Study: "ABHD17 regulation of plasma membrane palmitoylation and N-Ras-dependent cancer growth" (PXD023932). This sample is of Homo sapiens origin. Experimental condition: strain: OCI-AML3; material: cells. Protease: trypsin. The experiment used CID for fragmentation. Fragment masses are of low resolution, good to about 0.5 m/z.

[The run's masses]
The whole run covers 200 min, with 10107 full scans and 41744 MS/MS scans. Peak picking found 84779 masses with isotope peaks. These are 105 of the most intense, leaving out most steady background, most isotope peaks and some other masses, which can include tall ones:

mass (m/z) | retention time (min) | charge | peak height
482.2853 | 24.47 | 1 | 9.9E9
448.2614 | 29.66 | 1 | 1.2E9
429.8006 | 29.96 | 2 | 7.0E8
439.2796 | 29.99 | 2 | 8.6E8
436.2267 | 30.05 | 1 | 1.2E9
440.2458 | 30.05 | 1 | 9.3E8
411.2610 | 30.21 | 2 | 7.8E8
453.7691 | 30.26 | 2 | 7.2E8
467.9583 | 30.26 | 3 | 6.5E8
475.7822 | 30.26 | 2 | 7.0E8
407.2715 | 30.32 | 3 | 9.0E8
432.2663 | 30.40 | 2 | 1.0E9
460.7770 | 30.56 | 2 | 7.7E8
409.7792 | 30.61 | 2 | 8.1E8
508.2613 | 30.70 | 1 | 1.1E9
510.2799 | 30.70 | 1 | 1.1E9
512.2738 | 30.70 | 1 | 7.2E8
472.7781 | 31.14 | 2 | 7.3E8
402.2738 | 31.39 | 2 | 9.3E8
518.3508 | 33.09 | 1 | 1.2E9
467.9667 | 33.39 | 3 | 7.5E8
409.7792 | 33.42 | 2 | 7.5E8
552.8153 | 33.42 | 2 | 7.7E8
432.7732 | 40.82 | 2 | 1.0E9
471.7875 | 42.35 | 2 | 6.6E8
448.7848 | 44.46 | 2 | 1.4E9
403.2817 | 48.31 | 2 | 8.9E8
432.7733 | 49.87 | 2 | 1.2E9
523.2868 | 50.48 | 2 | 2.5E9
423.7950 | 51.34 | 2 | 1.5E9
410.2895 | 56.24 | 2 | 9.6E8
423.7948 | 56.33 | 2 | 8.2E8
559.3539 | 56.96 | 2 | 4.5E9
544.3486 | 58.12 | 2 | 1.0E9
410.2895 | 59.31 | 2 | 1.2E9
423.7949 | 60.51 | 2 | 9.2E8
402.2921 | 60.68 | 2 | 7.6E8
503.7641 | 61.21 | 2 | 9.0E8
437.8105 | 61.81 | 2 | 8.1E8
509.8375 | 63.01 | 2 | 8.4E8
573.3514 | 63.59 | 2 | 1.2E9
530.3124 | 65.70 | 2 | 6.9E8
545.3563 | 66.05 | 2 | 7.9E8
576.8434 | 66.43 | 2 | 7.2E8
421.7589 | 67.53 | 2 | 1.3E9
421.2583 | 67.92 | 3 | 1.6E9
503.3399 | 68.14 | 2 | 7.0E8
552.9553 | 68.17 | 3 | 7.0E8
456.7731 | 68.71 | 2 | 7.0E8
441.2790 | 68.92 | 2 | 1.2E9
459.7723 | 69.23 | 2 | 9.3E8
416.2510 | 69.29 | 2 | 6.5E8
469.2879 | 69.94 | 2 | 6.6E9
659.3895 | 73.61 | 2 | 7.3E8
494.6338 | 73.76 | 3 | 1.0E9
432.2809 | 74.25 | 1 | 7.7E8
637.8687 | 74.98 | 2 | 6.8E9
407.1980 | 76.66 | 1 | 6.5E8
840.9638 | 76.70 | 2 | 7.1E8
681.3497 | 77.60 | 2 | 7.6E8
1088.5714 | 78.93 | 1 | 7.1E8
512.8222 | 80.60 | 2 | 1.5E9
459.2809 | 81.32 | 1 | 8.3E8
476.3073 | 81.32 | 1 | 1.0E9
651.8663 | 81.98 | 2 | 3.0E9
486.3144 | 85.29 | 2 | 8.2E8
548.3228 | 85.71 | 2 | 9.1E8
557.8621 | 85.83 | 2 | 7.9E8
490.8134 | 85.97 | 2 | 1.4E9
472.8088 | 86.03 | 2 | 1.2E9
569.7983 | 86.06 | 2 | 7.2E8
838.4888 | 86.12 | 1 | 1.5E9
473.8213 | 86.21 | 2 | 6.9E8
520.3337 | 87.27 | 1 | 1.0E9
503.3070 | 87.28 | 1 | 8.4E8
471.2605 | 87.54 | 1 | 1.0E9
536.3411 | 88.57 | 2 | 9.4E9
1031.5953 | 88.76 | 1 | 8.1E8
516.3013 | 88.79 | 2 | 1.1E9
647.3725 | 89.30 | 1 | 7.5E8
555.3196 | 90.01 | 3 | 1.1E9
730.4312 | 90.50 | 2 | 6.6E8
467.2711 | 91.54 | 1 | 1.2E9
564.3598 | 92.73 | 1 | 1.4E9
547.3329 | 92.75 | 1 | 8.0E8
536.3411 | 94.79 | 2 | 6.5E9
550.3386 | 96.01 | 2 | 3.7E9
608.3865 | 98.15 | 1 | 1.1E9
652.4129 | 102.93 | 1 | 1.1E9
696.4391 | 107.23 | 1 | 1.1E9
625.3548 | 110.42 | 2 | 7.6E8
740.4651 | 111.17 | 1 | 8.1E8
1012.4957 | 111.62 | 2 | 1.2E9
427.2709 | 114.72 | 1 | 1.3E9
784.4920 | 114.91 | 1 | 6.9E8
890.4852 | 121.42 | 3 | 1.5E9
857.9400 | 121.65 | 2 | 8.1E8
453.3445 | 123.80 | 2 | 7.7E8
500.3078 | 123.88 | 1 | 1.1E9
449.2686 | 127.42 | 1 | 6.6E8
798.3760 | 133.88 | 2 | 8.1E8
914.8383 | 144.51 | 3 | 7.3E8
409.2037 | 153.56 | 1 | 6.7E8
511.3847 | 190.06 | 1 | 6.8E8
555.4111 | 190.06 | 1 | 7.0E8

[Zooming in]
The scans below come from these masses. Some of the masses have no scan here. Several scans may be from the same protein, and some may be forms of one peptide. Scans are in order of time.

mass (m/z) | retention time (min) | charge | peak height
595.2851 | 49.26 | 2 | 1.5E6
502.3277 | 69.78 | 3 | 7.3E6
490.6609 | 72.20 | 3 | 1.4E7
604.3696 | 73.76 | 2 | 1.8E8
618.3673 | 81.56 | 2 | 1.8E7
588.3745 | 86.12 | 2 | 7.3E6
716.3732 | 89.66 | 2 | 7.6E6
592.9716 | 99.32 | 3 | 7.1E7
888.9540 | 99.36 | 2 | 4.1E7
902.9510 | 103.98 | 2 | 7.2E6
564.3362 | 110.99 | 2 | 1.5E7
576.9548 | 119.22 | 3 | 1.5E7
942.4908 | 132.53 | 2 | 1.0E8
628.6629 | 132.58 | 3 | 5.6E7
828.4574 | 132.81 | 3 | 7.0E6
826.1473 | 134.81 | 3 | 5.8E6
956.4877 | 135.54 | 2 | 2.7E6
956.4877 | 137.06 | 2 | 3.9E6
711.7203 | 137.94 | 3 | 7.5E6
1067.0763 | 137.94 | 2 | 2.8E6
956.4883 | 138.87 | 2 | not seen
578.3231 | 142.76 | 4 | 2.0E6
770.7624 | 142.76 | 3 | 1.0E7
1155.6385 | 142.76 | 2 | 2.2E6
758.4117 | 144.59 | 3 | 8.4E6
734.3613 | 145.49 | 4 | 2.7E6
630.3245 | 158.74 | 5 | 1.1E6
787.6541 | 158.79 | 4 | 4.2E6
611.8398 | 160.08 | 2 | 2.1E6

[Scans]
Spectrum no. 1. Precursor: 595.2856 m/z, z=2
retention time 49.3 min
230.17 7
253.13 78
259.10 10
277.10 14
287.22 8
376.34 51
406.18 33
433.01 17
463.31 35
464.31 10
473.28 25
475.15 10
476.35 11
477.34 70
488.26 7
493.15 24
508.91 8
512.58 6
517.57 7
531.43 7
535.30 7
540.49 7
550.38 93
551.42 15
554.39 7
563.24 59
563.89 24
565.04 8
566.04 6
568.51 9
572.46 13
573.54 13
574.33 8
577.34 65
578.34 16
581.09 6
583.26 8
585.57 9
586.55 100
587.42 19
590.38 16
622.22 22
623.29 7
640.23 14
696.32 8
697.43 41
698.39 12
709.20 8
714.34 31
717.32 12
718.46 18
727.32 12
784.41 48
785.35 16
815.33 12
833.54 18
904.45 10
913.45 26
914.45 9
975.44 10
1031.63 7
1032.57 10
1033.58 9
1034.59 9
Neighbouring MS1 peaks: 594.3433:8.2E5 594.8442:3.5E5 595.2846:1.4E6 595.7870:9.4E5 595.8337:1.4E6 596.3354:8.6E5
Peak identities:
376.34	y1+
463.31	y2+
550.38	y3+
697.43	y4+
784.41	y5+
913.45	y6+
277.10	b2+
406.18	b3+
493.15	b4+
640.23	b5+
727.32	b6+
259.10	b2-H2O+
475.15	b4-H2O+
622.22	b5-H2O+
709.20	b6-H2O+
586.55	parent-H2O++
464.31	y2+ iso1
551.42	y3+ iso1
623.29	b5-H2O+ iso1
698.39	y4+ iso1
785.35	y5+ iso1
914.45	y6+ iso1
Top hit: M(ox)EESFSSK(tmt)
Posterior probability: 0.99
Other candidates: none
Source protein: Lamina-associated polypeptide 2, isoforms beta/gamma (TMPO, P42167)

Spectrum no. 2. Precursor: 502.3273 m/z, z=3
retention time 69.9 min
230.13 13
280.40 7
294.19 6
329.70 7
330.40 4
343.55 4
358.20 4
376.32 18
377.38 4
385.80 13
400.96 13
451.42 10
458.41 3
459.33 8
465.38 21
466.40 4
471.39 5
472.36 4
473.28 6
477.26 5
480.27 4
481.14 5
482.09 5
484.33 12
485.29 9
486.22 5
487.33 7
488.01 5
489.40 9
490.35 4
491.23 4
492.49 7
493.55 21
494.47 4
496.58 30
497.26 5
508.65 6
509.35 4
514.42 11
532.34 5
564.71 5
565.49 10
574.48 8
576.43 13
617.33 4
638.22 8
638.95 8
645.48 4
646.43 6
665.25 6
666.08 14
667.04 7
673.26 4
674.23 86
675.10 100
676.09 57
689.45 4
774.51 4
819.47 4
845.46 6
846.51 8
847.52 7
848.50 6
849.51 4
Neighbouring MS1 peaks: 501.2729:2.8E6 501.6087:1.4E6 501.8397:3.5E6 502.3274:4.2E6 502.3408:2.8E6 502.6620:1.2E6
Peak identities:
376.32	y1+
489.40	y2+
576.43	y3+
819.47	y5+
400.96	b3++
465.38	b4++
565.49	b6++
496.58	parent-H2O+++
377.38	y1+ iso1
490.35	y2+ iso1
Top hit: (tmt)-K(tmt)VNESIK(tmt)
Posterior probability: 0.99
Other candidates: none
Source protein: G-protein coupled receptor-associated protein LMBRD2 (LMBRD2, Q68DH5) (or a close relative)

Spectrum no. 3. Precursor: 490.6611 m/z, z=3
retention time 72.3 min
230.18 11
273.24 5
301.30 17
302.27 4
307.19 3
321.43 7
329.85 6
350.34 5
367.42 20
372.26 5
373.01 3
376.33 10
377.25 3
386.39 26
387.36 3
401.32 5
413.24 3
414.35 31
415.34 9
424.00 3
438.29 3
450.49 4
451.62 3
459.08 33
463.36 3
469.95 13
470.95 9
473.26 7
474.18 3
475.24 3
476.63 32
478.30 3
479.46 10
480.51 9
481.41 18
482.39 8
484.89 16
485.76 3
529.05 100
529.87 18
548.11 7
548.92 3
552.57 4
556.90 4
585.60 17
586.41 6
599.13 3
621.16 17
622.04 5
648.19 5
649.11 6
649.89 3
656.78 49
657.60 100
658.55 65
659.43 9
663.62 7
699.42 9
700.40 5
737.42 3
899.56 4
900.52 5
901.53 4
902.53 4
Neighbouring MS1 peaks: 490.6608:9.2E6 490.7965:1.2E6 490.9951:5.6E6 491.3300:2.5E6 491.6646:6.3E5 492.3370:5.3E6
Peak identities:
376.33	y1+
367.42	y2++
529.05	y5++
585.60	y6++
301.30	b1+
414.35	b2+
737.42	b5+
273.24	a1+
386.39	a2+
484.89	parent-H2O+++
377.25	y1+ iso1
415.34	b2+ iso1
Top hit: (tmt)-ALPPEK(tmt)K(tmt)
Posterior probability: 0.65
Other candidates: none

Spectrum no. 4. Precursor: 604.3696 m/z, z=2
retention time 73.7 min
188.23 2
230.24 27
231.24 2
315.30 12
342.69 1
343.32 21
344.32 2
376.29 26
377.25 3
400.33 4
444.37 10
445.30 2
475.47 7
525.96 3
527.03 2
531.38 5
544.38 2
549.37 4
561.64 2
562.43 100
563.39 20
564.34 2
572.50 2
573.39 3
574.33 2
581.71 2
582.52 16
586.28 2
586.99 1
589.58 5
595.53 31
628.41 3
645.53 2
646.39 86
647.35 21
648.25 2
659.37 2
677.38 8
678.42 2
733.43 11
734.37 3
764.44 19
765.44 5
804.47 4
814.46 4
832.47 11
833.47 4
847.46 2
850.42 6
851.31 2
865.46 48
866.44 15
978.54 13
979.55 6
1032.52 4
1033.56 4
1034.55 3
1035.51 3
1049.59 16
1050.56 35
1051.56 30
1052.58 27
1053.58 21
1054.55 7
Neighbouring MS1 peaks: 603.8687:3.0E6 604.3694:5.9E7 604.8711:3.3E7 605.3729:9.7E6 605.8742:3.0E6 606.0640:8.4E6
Peak identities:
376.29	y1+
475.47	y2+
562.43	y3+
677.38	y4+
764.44	y5+
865.46	y6+
343.32	b1+
444.37	b2+
531.38	b3+
646.39	b4+
733.43	b5+
832.47	b6+
659.37	y4-H2O+
847.46	y6-H2O+
628.41	b4-H2O+
814.46	b6-H2O+
315.30	a1+
804.47	a6+
595.53	parent-H2O++
377.25	y1+ iso1
445.30	b2+ iso1
563.39	y3+ iso1
647.35	b4+ iso1
678.42	y4+ iso1
734.37	b5+ iso1
765.44	y5+ iso1
833.47	b6+ iso1
866.44	y6+ iso1
Top hit: (tmt)-LTSDSVK(tmt)
Posterior probability: 0.99
Other candidates: none
Source protein: Pyruvate carboxylase, mitochondrial (PC, P11498)

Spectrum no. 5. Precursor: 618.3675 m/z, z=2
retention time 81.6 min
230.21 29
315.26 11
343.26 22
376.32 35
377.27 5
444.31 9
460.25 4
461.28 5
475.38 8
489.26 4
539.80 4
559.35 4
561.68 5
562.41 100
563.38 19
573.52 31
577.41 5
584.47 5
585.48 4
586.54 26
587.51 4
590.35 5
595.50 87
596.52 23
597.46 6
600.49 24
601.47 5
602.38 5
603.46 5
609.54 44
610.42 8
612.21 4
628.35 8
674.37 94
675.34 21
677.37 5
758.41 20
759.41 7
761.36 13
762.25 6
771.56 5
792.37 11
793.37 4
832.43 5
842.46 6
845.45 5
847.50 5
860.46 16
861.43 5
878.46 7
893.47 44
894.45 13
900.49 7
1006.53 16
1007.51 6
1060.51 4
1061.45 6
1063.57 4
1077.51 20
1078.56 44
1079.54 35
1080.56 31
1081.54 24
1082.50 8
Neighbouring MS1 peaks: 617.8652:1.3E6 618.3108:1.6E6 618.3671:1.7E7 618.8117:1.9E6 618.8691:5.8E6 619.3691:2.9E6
Against scan 4, this peptide measures about 28.00 Da heavier. The peaks in common include that scan's b1+, b2+, y1+, y2+, y3+ and y4+. Moved by the same mass: that scan's b3+ to 559.35, b4+ to 674.37, b5+ to 761.36, b6+ to 860.46, y5+ to 792.37.
Peak identities:
376.32	y1+
475.38	y2+
562.41	y3+
677.37	y4+
792.37	y5+
893.47	y6+
343.26	b1+
444.31	b2+
559.35	b3+
674.37	b4+
761.36	b5+
860.46	b6+
842.46	b6-H2O+
315.26	a1+
832.43	a6+
609.54	parent-H2O++
377.27	y1+ iso1
563.38	y3+ iso1
675.34	b4+ iso1
762.25	b5+ iso1
793.37	y5+ iso1
861.43	b6+ iso1
894.45	y6+ iso1
Top hit: (tmt)-LTS(fo)DSVK(tmt)
Posterior probability: 0.90
Other candidates: none
Source protein: Pyruvate carboxylase, mitochondrial (PC, P11498)

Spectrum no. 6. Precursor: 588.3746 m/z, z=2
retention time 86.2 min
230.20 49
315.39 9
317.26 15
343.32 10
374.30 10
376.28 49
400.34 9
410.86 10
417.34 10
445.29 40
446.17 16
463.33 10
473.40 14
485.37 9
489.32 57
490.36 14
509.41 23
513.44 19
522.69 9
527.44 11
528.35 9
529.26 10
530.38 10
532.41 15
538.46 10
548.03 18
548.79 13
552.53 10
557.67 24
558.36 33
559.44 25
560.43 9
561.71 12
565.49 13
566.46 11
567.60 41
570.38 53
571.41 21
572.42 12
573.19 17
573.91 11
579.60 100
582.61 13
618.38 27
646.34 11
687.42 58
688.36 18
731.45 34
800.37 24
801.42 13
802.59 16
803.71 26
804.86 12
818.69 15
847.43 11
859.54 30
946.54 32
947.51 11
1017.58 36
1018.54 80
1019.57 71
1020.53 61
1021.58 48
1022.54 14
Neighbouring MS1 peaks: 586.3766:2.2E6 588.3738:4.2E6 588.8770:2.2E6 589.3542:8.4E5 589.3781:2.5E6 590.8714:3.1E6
Peak identities:
376.28	y1+
489.32	y2+
618.38	y3+
731.45	y4+
802.59	y5+
859.54	y6+
317.26	b1+
374.30	b2+
445.29	b3+
558.36	b4+
687.42	b5+
800.37	b6+
417.34	a3+
530.38	a4+
579.60	parent-H2O++
446.17	b3+ iso1
490.36	y2+ iso1
688.36	b5+ iso1
801.42	b6+ iso1
Top hit: (tmt)-SGAIEIK(tmt)
Posterior probability: 0.40
Other candidates: (tmt)-SGAIIEK(tmt) - 0.35

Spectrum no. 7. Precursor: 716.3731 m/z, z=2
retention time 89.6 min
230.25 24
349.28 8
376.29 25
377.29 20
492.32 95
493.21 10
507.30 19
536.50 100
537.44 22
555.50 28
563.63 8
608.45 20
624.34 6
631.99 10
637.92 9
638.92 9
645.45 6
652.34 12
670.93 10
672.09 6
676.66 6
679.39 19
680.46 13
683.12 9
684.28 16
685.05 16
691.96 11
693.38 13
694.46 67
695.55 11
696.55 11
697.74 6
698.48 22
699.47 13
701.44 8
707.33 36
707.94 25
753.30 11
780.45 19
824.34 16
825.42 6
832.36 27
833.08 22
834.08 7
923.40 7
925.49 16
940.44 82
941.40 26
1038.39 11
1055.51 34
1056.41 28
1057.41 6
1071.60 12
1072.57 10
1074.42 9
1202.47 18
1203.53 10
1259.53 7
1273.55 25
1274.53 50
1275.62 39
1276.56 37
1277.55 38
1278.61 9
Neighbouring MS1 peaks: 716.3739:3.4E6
Peak identities:
376.29	y1+
507.30	y2+
608.45	y3+
679.39	y4+
780.45	y5+
940.44	y6+
1055.51	y7+
492.32	b2+
652.34	b3+
753.30	b4+
824.34	b5+
925.49	b6+
923.40	y6-NH3+
349.28	a1+
624.34	a3+
1038.39	b7-H2O+ or y7-NH3+
707.33	parent-H2O++
493.21	b2+ iso1
825.42	b5+ iso1
941.40	y6+ iso1
Top hit: (tmt)-FDC(cam)TATMK(tmt)
Posterior probability: 0.99
Other candidates: none
Source protein: Pyruvate carboxylase, mitochondrial (PC, P11498)

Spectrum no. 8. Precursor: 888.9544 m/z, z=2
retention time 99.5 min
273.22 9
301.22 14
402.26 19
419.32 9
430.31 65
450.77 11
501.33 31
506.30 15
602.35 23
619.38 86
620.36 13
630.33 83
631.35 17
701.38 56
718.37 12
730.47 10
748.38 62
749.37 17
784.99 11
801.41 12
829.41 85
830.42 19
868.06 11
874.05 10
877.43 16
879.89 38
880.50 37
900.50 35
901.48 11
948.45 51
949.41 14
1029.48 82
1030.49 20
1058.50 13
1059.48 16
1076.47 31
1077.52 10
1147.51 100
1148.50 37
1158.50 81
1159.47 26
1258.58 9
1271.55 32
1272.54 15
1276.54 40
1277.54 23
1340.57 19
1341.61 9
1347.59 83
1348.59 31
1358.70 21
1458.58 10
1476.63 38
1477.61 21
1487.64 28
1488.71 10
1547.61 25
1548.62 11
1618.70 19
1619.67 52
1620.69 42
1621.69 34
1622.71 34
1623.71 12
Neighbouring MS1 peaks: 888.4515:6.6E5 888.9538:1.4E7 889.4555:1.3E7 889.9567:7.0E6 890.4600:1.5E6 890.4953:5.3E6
Peak identities:
419.32	y3+
506.30	y4+
619.38	y5+
748.38	y6+
877.43	y7+
948.45	y8+
1076.47	y9+
1147.51	y10+
1276.54	y11+
1347.59	y12+
1476.63	y13+
301.22	b1+
430.31	b2+
501.33	b3+
630.33	b4+
701.38	b5+
829.41	b6+
900.50	b7+
1029.48	b8+
1158.50	b9+
1271.55	b10+
1358.70	b11+
1058.50	y9-H2O+
1059.48	y9-NH3+
1258.58	y11-H2O+
1458.58	y13-H2O+
1340.57	b11-H2O+
1487.64	b12-H2O+
273.22	a1+
402.26	a2+
801.41	a6+
602.35	a4+ or y5-NH3+
879.89	parent-H2O++
620.36	y5+ iso1
631.35	b4+ iso1
749.37	y6+ iso1
830.42	b6+ iso1
901.48	b7+ iso1
949.41	y8+ iso1
1030.49	b8+ iso1
1077.52	y9+ iso1
1148.50	y10+ iso1
1159.47	b9+ iso1
1272.54	b10+ iso1
1277.54	y11+ iso1
1348.59	y12+ iso1
1477.61	y13+ iso1
Top hit: (tmt)-AEAEAQAEELSFPR
Posterior probability: 0.99
Other candidates: none
Source protein: Pyruvate carboxylase, mitochondrial (PC, P11498)

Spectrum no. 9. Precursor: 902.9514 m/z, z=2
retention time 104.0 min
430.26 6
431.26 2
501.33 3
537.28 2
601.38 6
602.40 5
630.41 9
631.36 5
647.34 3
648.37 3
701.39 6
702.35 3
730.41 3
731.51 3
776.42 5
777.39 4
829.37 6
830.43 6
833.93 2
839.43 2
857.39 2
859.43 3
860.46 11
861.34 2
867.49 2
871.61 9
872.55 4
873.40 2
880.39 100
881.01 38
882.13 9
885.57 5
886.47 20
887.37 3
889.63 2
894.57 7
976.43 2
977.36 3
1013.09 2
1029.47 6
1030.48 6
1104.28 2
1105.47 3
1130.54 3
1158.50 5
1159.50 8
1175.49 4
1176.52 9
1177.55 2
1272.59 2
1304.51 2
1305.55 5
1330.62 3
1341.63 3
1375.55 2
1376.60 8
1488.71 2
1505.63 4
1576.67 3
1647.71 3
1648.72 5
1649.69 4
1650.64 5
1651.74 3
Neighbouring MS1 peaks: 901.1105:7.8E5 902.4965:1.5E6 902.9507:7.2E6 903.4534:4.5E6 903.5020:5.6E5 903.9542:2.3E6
Peak identities: nothing assigned
Top hit: not identified

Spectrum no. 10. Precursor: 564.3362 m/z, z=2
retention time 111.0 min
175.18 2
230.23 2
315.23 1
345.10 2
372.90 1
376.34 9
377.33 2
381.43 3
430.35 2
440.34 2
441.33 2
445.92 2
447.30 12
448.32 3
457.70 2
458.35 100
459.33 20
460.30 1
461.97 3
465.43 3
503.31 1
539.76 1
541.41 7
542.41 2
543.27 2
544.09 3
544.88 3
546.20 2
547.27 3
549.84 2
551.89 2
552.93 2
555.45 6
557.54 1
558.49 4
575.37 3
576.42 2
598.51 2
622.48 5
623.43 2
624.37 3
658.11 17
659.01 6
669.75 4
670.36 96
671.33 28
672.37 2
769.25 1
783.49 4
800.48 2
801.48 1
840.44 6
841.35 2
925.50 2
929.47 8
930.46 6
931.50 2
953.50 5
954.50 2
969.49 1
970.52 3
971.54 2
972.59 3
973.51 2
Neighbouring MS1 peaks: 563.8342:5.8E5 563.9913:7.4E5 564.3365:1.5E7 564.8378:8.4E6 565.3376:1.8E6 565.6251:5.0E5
Peak identities:
175.18	y1+
458.35	y4+
670.36	y6+
840.44	b6+
953.50	b7+
441.33	y4-NH3+
430.35	a2+
459.33	y4+ iso1
671.33	y6+ iso1
841.35	b6+ iso1
954.50	b7+ iso1
Top hit: (tmt)-S(fo)LPDLGLR
Posterior probability: 0.50
Other candidates: none
Source protein: Pyruvate carboxylase, mitochondrial (PC, P11498), if the peptide is right

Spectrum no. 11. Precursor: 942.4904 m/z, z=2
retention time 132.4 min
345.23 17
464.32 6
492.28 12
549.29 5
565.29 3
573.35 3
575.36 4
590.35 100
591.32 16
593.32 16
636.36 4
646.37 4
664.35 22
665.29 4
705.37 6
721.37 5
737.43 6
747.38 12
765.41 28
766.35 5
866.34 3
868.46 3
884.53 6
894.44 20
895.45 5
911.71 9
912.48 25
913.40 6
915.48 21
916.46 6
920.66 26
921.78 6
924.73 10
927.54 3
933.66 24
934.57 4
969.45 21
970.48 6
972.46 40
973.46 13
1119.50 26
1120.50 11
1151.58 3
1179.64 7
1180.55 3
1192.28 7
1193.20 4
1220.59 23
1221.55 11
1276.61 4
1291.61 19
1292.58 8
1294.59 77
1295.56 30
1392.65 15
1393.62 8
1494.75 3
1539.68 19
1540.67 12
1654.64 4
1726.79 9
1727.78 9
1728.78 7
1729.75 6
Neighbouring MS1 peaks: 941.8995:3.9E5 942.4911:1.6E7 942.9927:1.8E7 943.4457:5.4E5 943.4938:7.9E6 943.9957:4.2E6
Peak identities:
590.35	y5+
705.37	y6+
915.48	y8+
972.46	y9+
1119.50	y10+
1220.59	y11+
1291.61	y12+
1392.65	y13+
1539.68	y14+
345.23	b1+
492.28	b2+
593.32	b3+
664.35	b4+
765.41	b5+
912.48	b6+
969.45	b7+
1179.64	b9+
1294.59	b10+
1494.75	b12+
573.35	y5-NH3+
575.36	b3-H2O+
747.38	b5-H2O+
894.44	b6-H2O+
1276.61	b10-H2O+
464.32	a2+
565.29	a3+
636.36	a4+
737.43	a5+
884.53	a6+
1151.58	a9+
933.66	parent-H2O++
591.32	y5+ iso1
665.29	b4+ iso1
766.35	b5+ iso1
913.40	b6+ iso1
916.46	y8+ iso1
970.48	b7+ iso1
973.46	y9+ iso1
1120.50	y10+ iso1
1180.55	b9+ iso1
1221.55	y11+ iso1
1292.58	y12+ iso1
1295.56	b10+ iso1
1393.62	y13+ iso1
1540.67	y14+ iso1
Top hit: (tmt)-DFTATFGPLDSLNTR
Posterior probability: 0.99
Other candidates: none
Source protein: Pyruvate carboxylase, mitochondrial (PC, P11498)

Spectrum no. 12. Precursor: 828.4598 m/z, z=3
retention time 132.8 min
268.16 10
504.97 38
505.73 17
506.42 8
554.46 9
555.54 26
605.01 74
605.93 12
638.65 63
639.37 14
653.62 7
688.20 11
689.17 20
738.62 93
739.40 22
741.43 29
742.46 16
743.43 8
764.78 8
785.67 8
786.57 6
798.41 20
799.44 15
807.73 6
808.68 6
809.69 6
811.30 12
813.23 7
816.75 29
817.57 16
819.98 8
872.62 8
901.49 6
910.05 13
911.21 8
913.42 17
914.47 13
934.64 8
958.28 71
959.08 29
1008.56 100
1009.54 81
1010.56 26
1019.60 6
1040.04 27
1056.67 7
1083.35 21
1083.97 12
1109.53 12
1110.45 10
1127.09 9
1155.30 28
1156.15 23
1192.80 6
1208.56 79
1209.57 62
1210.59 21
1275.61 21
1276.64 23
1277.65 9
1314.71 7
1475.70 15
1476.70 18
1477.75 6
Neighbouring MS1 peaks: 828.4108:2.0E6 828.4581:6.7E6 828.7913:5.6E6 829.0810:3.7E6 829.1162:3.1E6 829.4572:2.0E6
Peak identities:
741.43	y7+
1008.56	y10+
504.97	y10++
554.46	y11++
1275.61	y13+
638.65	y13++
688.20	y14++
913.42	b7+
1109.53	b9+
1208.56	b10+
605.01	b10++
653.62	b11++
689.17	b12++
1475.70	b13+
738.62	b13++
1155.30	b22++
798.41	y8+ or b6+
742.46	y7+ iso1
1009.54	y10+ iso1
1110.45	b9+ iso1
1209.57	b10+ iso1
Top hit: (tmt)-AS(fo)PSPTDPVVPAVPIGPPPAGFR
Posterior probability: 0.15
Other candidates: (tmt)-ASPS(fo)PTDPVVPAVPIGPPPAGFR - 0.15; (tmt)-ASPSPT(fo)DPVVPAVPIGPPPAGFR - 0.10
Source protein: Pyruvate carboxylase, mitochondrial (PC, P11498), if the peptide is right

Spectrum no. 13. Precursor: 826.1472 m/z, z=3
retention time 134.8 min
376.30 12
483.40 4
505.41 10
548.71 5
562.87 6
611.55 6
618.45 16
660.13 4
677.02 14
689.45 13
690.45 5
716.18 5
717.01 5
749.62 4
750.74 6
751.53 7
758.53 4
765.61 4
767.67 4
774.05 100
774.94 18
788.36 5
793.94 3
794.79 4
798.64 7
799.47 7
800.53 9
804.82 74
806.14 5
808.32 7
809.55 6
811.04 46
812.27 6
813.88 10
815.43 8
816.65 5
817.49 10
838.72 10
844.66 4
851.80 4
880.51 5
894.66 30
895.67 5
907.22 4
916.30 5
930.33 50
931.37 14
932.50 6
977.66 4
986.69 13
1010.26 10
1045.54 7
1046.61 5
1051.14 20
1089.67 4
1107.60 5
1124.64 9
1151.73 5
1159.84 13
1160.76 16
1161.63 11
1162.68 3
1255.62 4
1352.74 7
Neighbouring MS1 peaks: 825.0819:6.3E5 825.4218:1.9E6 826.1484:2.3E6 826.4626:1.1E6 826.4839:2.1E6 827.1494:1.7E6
Peak identities:
376.30	y1+
505.41	y2+
618.45	y3+
689.45	y4+
817.49	y5+
1045.54	y7+
1352.74	y10+
677.02	y10++
1010.26	y17++
1124.64	b9+
562.87	b9++
611.55	b10++
660.13	b11++
774.05	b13++
930.33	b16++
986.69	b17++
1051.14	b18++
800.53	y5-NH3+
751.53	b5-NH3+
1107.60	b9-NH3+
894.66	b15++ or y15-H2O++
690.45	y4+ iso1
1046.61	y7+ iso1
Top hit: (tmt)-VEGRPGAS(fo)LPPLDLQALEK(tmt)
Posterior probability: 0.80
Other candidates: none
Source protein: Pyruvate carboxylase, mitochondrial (PC, P11498), if the peptide is right

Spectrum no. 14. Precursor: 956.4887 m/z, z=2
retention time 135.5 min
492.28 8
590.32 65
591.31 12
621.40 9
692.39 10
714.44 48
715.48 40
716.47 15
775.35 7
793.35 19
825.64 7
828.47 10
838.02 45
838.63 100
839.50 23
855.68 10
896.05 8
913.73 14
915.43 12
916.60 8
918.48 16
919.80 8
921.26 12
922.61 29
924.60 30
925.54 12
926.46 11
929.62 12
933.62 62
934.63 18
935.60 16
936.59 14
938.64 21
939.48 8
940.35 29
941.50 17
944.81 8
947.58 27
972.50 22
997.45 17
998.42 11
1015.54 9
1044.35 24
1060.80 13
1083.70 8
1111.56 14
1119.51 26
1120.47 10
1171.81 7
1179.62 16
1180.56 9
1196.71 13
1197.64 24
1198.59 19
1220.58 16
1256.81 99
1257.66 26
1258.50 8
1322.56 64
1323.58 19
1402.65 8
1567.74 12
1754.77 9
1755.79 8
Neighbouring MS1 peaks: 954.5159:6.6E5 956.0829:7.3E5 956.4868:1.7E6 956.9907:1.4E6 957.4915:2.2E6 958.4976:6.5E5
Relative to scan 11, this peptide measures about 28.00 Da heavier. The peaks in common include that scan's b2+, y5+, y8+, y9+, y10+ and y11+. Moved by the same mass: that scan's b3+ to 621.40, b4+ to 692.39, b5+ to 793.35, b6+ to 940.35, b7+ to 997.45.
Peak identities:
590.32	y5+
915.43	y8+
972.50	y9+
1119.51	y10+
1220.58	y11+
1567.74	y14+
492.28	b2+
621.40	b3+
692.39	b4+
793.35	b5+
940.35	b6+
997.45	b7+
1322.56	b10+
1402.65	y13-H2O+
775.35	b5-H2O+
1179.62	a9+
947.58	parent-H2O++
591.31	y5+ iso1
916.60	y8+ iso1
941.50	b6+ iso1
998.42	b7+ iso1
1120.47	y10+ iso1
1323.58	b10+ iso1
Top hit: (tmt)-DFT(fo)ATFGPLDSLNTR
Posterior probability: 0.90
Other candidates: none
Source protein: Pyruvate carboxylase, mitochondrial (PC, P11498)

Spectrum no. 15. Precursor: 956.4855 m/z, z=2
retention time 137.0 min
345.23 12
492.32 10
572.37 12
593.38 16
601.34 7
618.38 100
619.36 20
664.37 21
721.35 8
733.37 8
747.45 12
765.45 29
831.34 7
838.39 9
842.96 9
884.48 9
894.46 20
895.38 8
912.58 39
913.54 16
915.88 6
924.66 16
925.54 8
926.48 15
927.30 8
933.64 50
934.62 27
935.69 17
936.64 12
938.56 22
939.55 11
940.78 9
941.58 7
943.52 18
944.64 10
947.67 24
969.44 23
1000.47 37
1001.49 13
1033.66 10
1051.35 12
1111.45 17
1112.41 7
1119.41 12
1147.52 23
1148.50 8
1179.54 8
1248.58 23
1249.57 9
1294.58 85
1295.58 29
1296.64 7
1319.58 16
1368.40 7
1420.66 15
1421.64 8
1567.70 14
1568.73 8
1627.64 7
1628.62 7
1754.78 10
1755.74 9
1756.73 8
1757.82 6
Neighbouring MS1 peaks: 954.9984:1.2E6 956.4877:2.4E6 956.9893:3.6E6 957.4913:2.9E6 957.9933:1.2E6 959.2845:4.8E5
Against scan 11, the neutral mass is about 27.99 Da heavier. Shared peaks include scan 11's b2+, b3+, b4+, b5+, b6+, b7+, b9+ and b10+. Shifted by that mass: that scan's y5+ to 618.38, y6+ to 733.37, y8+ to 943.52, y9+ to 1000.47, y10+ to 1147.52.
Peak identities:
618.38	y5+
733.37	y6+
943.52	y8+
1000.47	y9+
1147.52	y10+
1248.58	y11+
1319.58	y12+
1420.66	y13+
1567.70	y14+
345.23	b1+
492.32	b2+
593.38	b3+
664.37	b4+
765.45	b5+
912.58	b6+
969.44	b7+
1179.54	b9+
1294.58	b10+
601.34	y5-NH3+
926.48	y8-NH3+
747.45	b5-H2O+
894.46	b6-H2O+
884.48	a6+
947.67	parent-H2O++
619.36	y5+ iso1
895.38	b6-H2O+ iso1
913.54	b6+ iso1
927.30	y8-NH3+ iso1
944.64	y8+ iso1
1001.49	y9+ iso1
1148.50	y10+ iso1
1249.57	y11+ iso1
1295.58	b10+ iso1
1421.64	y13+ iso1
1568.73	y14+ iso1
Top hit: (tmt)-DFTATFGPLDS(fo)LNTR
Posterior probability: 0.80
Other candidates: (tmt)-DFTATFGPLDSLNT(fo)R - 0.10
Source protein: Pyruvate carboxylase, mitochondrial (PC, P11498)

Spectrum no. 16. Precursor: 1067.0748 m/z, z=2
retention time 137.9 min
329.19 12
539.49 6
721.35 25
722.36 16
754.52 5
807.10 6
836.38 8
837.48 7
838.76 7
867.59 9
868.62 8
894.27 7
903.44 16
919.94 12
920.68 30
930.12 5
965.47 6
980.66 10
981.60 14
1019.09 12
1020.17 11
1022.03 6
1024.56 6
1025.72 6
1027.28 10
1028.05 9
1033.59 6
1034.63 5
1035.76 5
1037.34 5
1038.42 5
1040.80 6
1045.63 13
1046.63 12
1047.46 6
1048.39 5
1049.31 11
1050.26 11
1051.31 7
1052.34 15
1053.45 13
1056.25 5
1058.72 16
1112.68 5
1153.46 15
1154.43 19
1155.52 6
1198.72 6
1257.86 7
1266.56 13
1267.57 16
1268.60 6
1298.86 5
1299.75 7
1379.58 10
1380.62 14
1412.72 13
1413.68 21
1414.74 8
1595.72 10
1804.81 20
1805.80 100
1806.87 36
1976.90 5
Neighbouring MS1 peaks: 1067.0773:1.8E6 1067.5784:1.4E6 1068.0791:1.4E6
Peak identities:
721.35	y6+
836.38	y7+
965.47	y8+
1052.34	y9+
1153.46	y10+
1266.56	y11+
1379.58	y12+
1804.81	y16+
903.44	y16++
329.19	b1+
539.49	b3+
867.59	b6+
980.66	b7+
1412.72	b11+
Top hit: (tmt)-VPLSQLLTSEDMTVSQR
Posterior probability: 0.99
Other candidates: none
Source protein: Extended synaptotagmin-2 (ESYT2, A0FGR8)

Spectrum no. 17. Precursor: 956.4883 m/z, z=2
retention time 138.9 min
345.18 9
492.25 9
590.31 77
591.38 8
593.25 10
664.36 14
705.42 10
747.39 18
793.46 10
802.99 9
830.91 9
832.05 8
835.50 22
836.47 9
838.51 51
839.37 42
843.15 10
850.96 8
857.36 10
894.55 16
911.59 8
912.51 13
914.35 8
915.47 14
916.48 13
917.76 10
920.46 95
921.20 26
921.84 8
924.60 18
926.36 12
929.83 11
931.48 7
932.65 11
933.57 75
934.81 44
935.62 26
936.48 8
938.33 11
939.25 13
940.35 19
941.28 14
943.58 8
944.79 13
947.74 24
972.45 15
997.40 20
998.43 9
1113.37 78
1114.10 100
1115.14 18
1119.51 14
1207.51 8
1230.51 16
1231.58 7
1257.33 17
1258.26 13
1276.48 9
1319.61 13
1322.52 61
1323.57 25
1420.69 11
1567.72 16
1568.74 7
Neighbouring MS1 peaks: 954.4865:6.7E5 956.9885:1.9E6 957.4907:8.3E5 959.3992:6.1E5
The same precursor as scan 14, but 3 min later. A modification may sit on another residue here, which would move the fragments between the two sites. Recurring here: that scan's b6+, b7+, b10+, y5+, y8+, y9+, y10+ and y14+.
Peak identities:
590.31	y5+
705.42	y6+
915.47	y8+
972.45	y9+
1119.51	y10+
1319.61	y12+
1420.69	y13+
1567.72	y14+
345.18	b1+
492.25	b2+
593.25	b3+
664.36	b4+
793.46	b5+
940.35	b6+
997.40	b7+
1207.51	b9+
1322.52	b10+
1230.51	y11-H2O+
591.38	y5+ iso1
941.28	b6+ iso1
998.43	b7+ iso1
1323.57	b10+ iso1
1568.74	y14+ iso1
Top hit: (tmt)-DFTAT(fo)FGPLDSLNTR
Posterior probability: 0.90
Other candidates: none
Source protein: Pyruvate carboxylase, mitochondrial (PC, P11498)

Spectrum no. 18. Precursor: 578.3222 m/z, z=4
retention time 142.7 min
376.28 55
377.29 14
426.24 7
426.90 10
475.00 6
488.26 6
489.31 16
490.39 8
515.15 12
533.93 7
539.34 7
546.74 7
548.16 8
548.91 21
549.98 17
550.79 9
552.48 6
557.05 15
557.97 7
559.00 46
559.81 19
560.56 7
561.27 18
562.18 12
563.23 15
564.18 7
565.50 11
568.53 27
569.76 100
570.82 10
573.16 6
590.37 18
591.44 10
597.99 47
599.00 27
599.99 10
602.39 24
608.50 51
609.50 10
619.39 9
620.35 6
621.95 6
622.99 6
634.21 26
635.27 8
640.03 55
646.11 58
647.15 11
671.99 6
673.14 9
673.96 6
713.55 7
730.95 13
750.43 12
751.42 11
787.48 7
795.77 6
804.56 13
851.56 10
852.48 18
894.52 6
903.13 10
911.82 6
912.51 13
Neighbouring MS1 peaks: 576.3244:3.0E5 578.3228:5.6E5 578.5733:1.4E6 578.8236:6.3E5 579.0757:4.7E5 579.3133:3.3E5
Peak identities:
376.28	y1+
489.31	y2+
590.37	y3+
559.00	y8++
608.50	y9++
673.14	y10++
619.39	b3+
750.43	b4+
851.56	b5+
597.99	b8++
804.56	b12++
646.11	b9-H2O++
377.29	y1+ iso1
Top hit: (tmt)-ILYMTDEVNDPSLTIK(tmt)
Posterior probability: 0.99
Other candidates: none
Source protein: Cytochrome c oxidase subunit 2 (MT-CO2, P00403)

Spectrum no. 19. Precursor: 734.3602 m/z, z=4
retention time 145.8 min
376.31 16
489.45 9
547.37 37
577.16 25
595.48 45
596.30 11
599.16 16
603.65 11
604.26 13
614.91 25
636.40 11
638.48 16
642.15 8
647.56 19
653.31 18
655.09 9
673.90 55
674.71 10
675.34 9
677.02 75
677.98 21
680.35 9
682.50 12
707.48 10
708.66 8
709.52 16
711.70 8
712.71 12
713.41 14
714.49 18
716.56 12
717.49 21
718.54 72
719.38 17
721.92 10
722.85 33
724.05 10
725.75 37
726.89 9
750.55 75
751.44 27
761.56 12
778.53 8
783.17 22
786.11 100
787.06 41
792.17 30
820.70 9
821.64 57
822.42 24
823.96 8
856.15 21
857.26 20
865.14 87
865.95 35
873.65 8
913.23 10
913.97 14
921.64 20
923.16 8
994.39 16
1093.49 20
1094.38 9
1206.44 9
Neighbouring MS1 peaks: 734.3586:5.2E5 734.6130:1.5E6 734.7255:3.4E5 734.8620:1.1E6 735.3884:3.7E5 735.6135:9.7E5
Peak identities:
376.31	y1+
489.45	y6++
595.48	y8++
677.02	y9++
786.11	y11++
821.64	y12++
865.14	y13++
921.64	y14++
653.31	b6+
994.39	b9+
547.37	b10++
647.56	b12++
718.54	b14++
792.17	b15++
873.65	b16++
713.41	y4-H2O+
638.48	b12-H2O++
673.90	b13-H2O++
709.52	b14-H2O++
750.55	y10++ or b7+
1206.44	b11+ or b22++
Top hit: HGEEVTPEDVLSAAM(ox)YPDVFAHFK(tmt)
Posterior probability: 0.99
Other candidates: none
Source protein: Pyruvate carboxylase, mitochondrial (PC, P11498)

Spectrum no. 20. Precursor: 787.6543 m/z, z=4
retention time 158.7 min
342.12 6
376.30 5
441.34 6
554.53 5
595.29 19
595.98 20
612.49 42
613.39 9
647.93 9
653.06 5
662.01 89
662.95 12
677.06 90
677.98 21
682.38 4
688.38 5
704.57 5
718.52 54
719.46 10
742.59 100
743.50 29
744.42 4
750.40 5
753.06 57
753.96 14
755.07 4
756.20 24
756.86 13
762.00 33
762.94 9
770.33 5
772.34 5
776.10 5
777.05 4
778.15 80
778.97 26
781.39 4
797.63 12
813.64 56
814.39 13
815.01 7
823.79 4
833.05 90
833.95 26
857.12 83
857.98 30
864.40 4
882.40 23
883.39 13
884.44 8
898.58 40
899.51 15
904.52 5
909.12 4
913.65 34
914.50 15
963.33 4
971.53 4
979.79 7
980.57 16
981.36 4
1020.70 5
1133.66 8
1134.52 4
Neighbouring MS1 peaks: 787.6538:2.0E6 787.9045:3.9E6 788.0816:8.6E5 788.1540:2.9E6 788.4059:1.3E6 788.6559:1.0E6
Relative to scan 19, this peptide measures about 213.18 Da heavier. The peaks in common include scan 19's y1+, y8++ and y9++. Shifted by that mass, divided by the ion's charge: scan 19's b15++ to 898.58.
Peak identities:
376.30	y1+
595.29	y8++
677.06	y9++
742.59	y10++
778.15	y11++
813.64	y12++
857.12	y13++
913.65	y14++
963.33	y15++
1020.70	y16++
1133.66	y18++
756.20	y18+++
682.38	b4+
781.39	b5+
882.40	b6+
612.49	b9++
662.01	b10++
718.52	b11++
762.00	b12++
797.63	b13++
833.05	b14++
898.58	b15++
864.40	b6-H2O+
753.06	b12-H2O++
883.39	b6+ iso1
Top hit: (tmt)-HGEEVTPEDVLSAAMYPDVFAHFK(tmt)
Posterior probability: 0.99
Other candidates: none
Source protein: Pyruvate carboxylase, mitochondrial (PC, P11498)

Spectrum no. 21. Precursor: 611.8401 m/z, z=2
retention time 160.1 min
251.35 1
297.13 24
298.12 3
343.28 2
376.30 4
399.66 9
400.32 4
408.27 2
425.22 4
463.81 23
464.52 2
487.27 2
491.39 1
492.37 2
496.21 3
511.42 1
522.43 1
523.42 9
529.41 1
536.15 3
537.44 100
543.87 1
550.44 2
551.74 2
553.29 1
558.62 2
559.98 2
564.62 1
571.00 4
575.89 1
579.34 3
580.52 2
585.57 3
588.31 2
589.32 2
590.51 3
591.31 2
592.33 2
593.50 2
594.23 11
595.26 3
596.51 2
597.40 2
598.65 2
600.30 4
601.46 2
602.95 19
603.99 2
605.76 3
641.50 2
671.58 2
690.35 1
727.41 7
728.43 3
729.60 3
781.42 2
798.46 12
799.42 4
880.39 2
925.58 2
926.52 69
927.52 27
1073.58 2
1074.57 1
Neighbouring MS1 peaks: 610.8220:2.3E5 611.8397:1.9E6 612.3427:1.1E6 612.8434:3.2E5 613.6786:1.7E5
Peak identities:
297.13	y2+
425.22	y3+
496.21	y4+
727.41	b5+
798.46	b6+
926.52	b7+
1073.58	b8+
592.33	y5-NH3+
602.95	parent-H2O++
728.43	b5+ iso1
799.42	b6+ iso1
927.52	b7+ iso1
1074.57	b8+ iso1
Top hit: (tmt)-IVGDLAQFM
Posterior probability: 0.99
Other candidates: none
Source protein: Pyruvate carboxylase, mitochondrial (PC, P11498)

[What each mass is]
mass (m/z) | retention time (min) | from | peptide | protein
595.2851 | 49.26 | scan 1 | M(ox)EESFSSK(tmt) | TMPO
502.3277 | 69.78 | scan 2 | (tmt)-K(tmt)VNESIK(tmt) | LMBRD2 (or a close relative)
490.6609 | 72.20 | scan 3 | (tmt)-ALPPEK(tmt)K(tmt) (uncertain) | -
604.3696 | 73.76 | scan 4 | (tmt)-LTSDSVK(tmt) | PC
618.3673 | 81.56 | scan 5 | (tmt)-LTS(fo)DSVK(tmt) | PC
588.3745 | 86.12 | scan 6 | (tmt)-SGAIEIK(tmt) (only a guess) | -
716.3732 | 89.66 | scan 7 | (tmt)-FDC(cam)TATMK(tmt) | PC
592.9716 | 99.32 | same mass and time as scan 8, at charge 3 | (tmt)-AEAEAQAEELSFPR | PC
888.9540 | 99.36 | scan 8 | (tmt)-AEAEAQAEELSFPR | PC
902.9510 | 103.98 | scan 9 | no label | -
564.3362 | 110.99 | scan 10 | (tmt)-S(fo)LPDLGLR (uncertain) | PC, if the peptide is right
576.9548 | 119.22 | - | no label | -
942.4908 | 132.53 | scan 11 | (tmt)-DFTATFGPLDSLNTR | PC
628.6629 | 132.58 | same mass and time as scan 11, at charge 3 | (tmt)-DFTATFGPLDSLNTR | PC
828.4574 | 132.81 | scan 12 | (tmt)-AS(fo)PSPTDPVVPAVPIGPPPAGFR (only a guess) | PC, if the peptide is right
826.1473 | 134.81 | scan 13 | (tmt)-VEGRPGAS(fo)LPPLDLQALEK(tmt) (uncertain) | PC, if the peptide is right
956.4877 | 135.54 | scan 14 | (tmt)-DFT(fo)ATFGPLDSLNTR | PC
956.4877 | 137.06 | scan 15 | (tmt)-DFTATFGPLDS(fo)LNTR (site uncertain) | PC
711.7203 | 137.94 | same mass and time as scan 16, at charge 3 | (tmt)-VPLSQLLTSEDMTVSQR | ESYT2
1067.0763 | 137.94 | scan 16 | (tmt)-VPLSQLLTSEDMTVSQR | ESYT2
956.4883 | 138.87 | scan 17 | (tmt)-DFTAT(fo)FGPLDSLNTR | PC
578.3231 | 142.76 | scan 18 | (tmt)-ILYMTDEVNDPSLTIK(tmt) | MT-CO2
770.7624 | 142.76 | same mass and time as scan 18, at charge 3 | (tmt)-ILYMTDEVNDPSLTIK(tmt) | MT-CO2
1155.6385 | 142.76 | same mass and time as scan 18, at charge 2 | (tmt)-ILYMTDEVNDPSLTIK(tmt) | MT-CO2
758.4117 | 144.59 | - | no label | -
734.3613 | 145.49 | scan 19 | HGEEVTPEDVLSAAM(ox)YPDVFAHFK(tmt) | PC
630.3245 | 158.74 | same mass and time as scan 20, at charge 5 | (tmt)-HGEEVTPEDVLSAAMYPDVFAHFK(tmt) | PC
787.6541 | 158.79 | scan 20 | (tmt)-HGEEVTPEDVLSAAMYPDVFAHFK(tmt) | PC
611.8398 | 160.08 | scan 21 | (tmt)-IVGDLAQFM | PC

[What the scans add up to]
- Scans 4, 5, 7, 8, 11, 14, 15, 17, 19, 20 and 21: 6 peptides of Pyruvate carboxylase, mitochondrial (PC, P11498). These scans cover residues 291-297, 848-855, 913-921, 929-942 and 998-1036 of its 1178 residues. Scans 10, 12 and 13 may belong here too.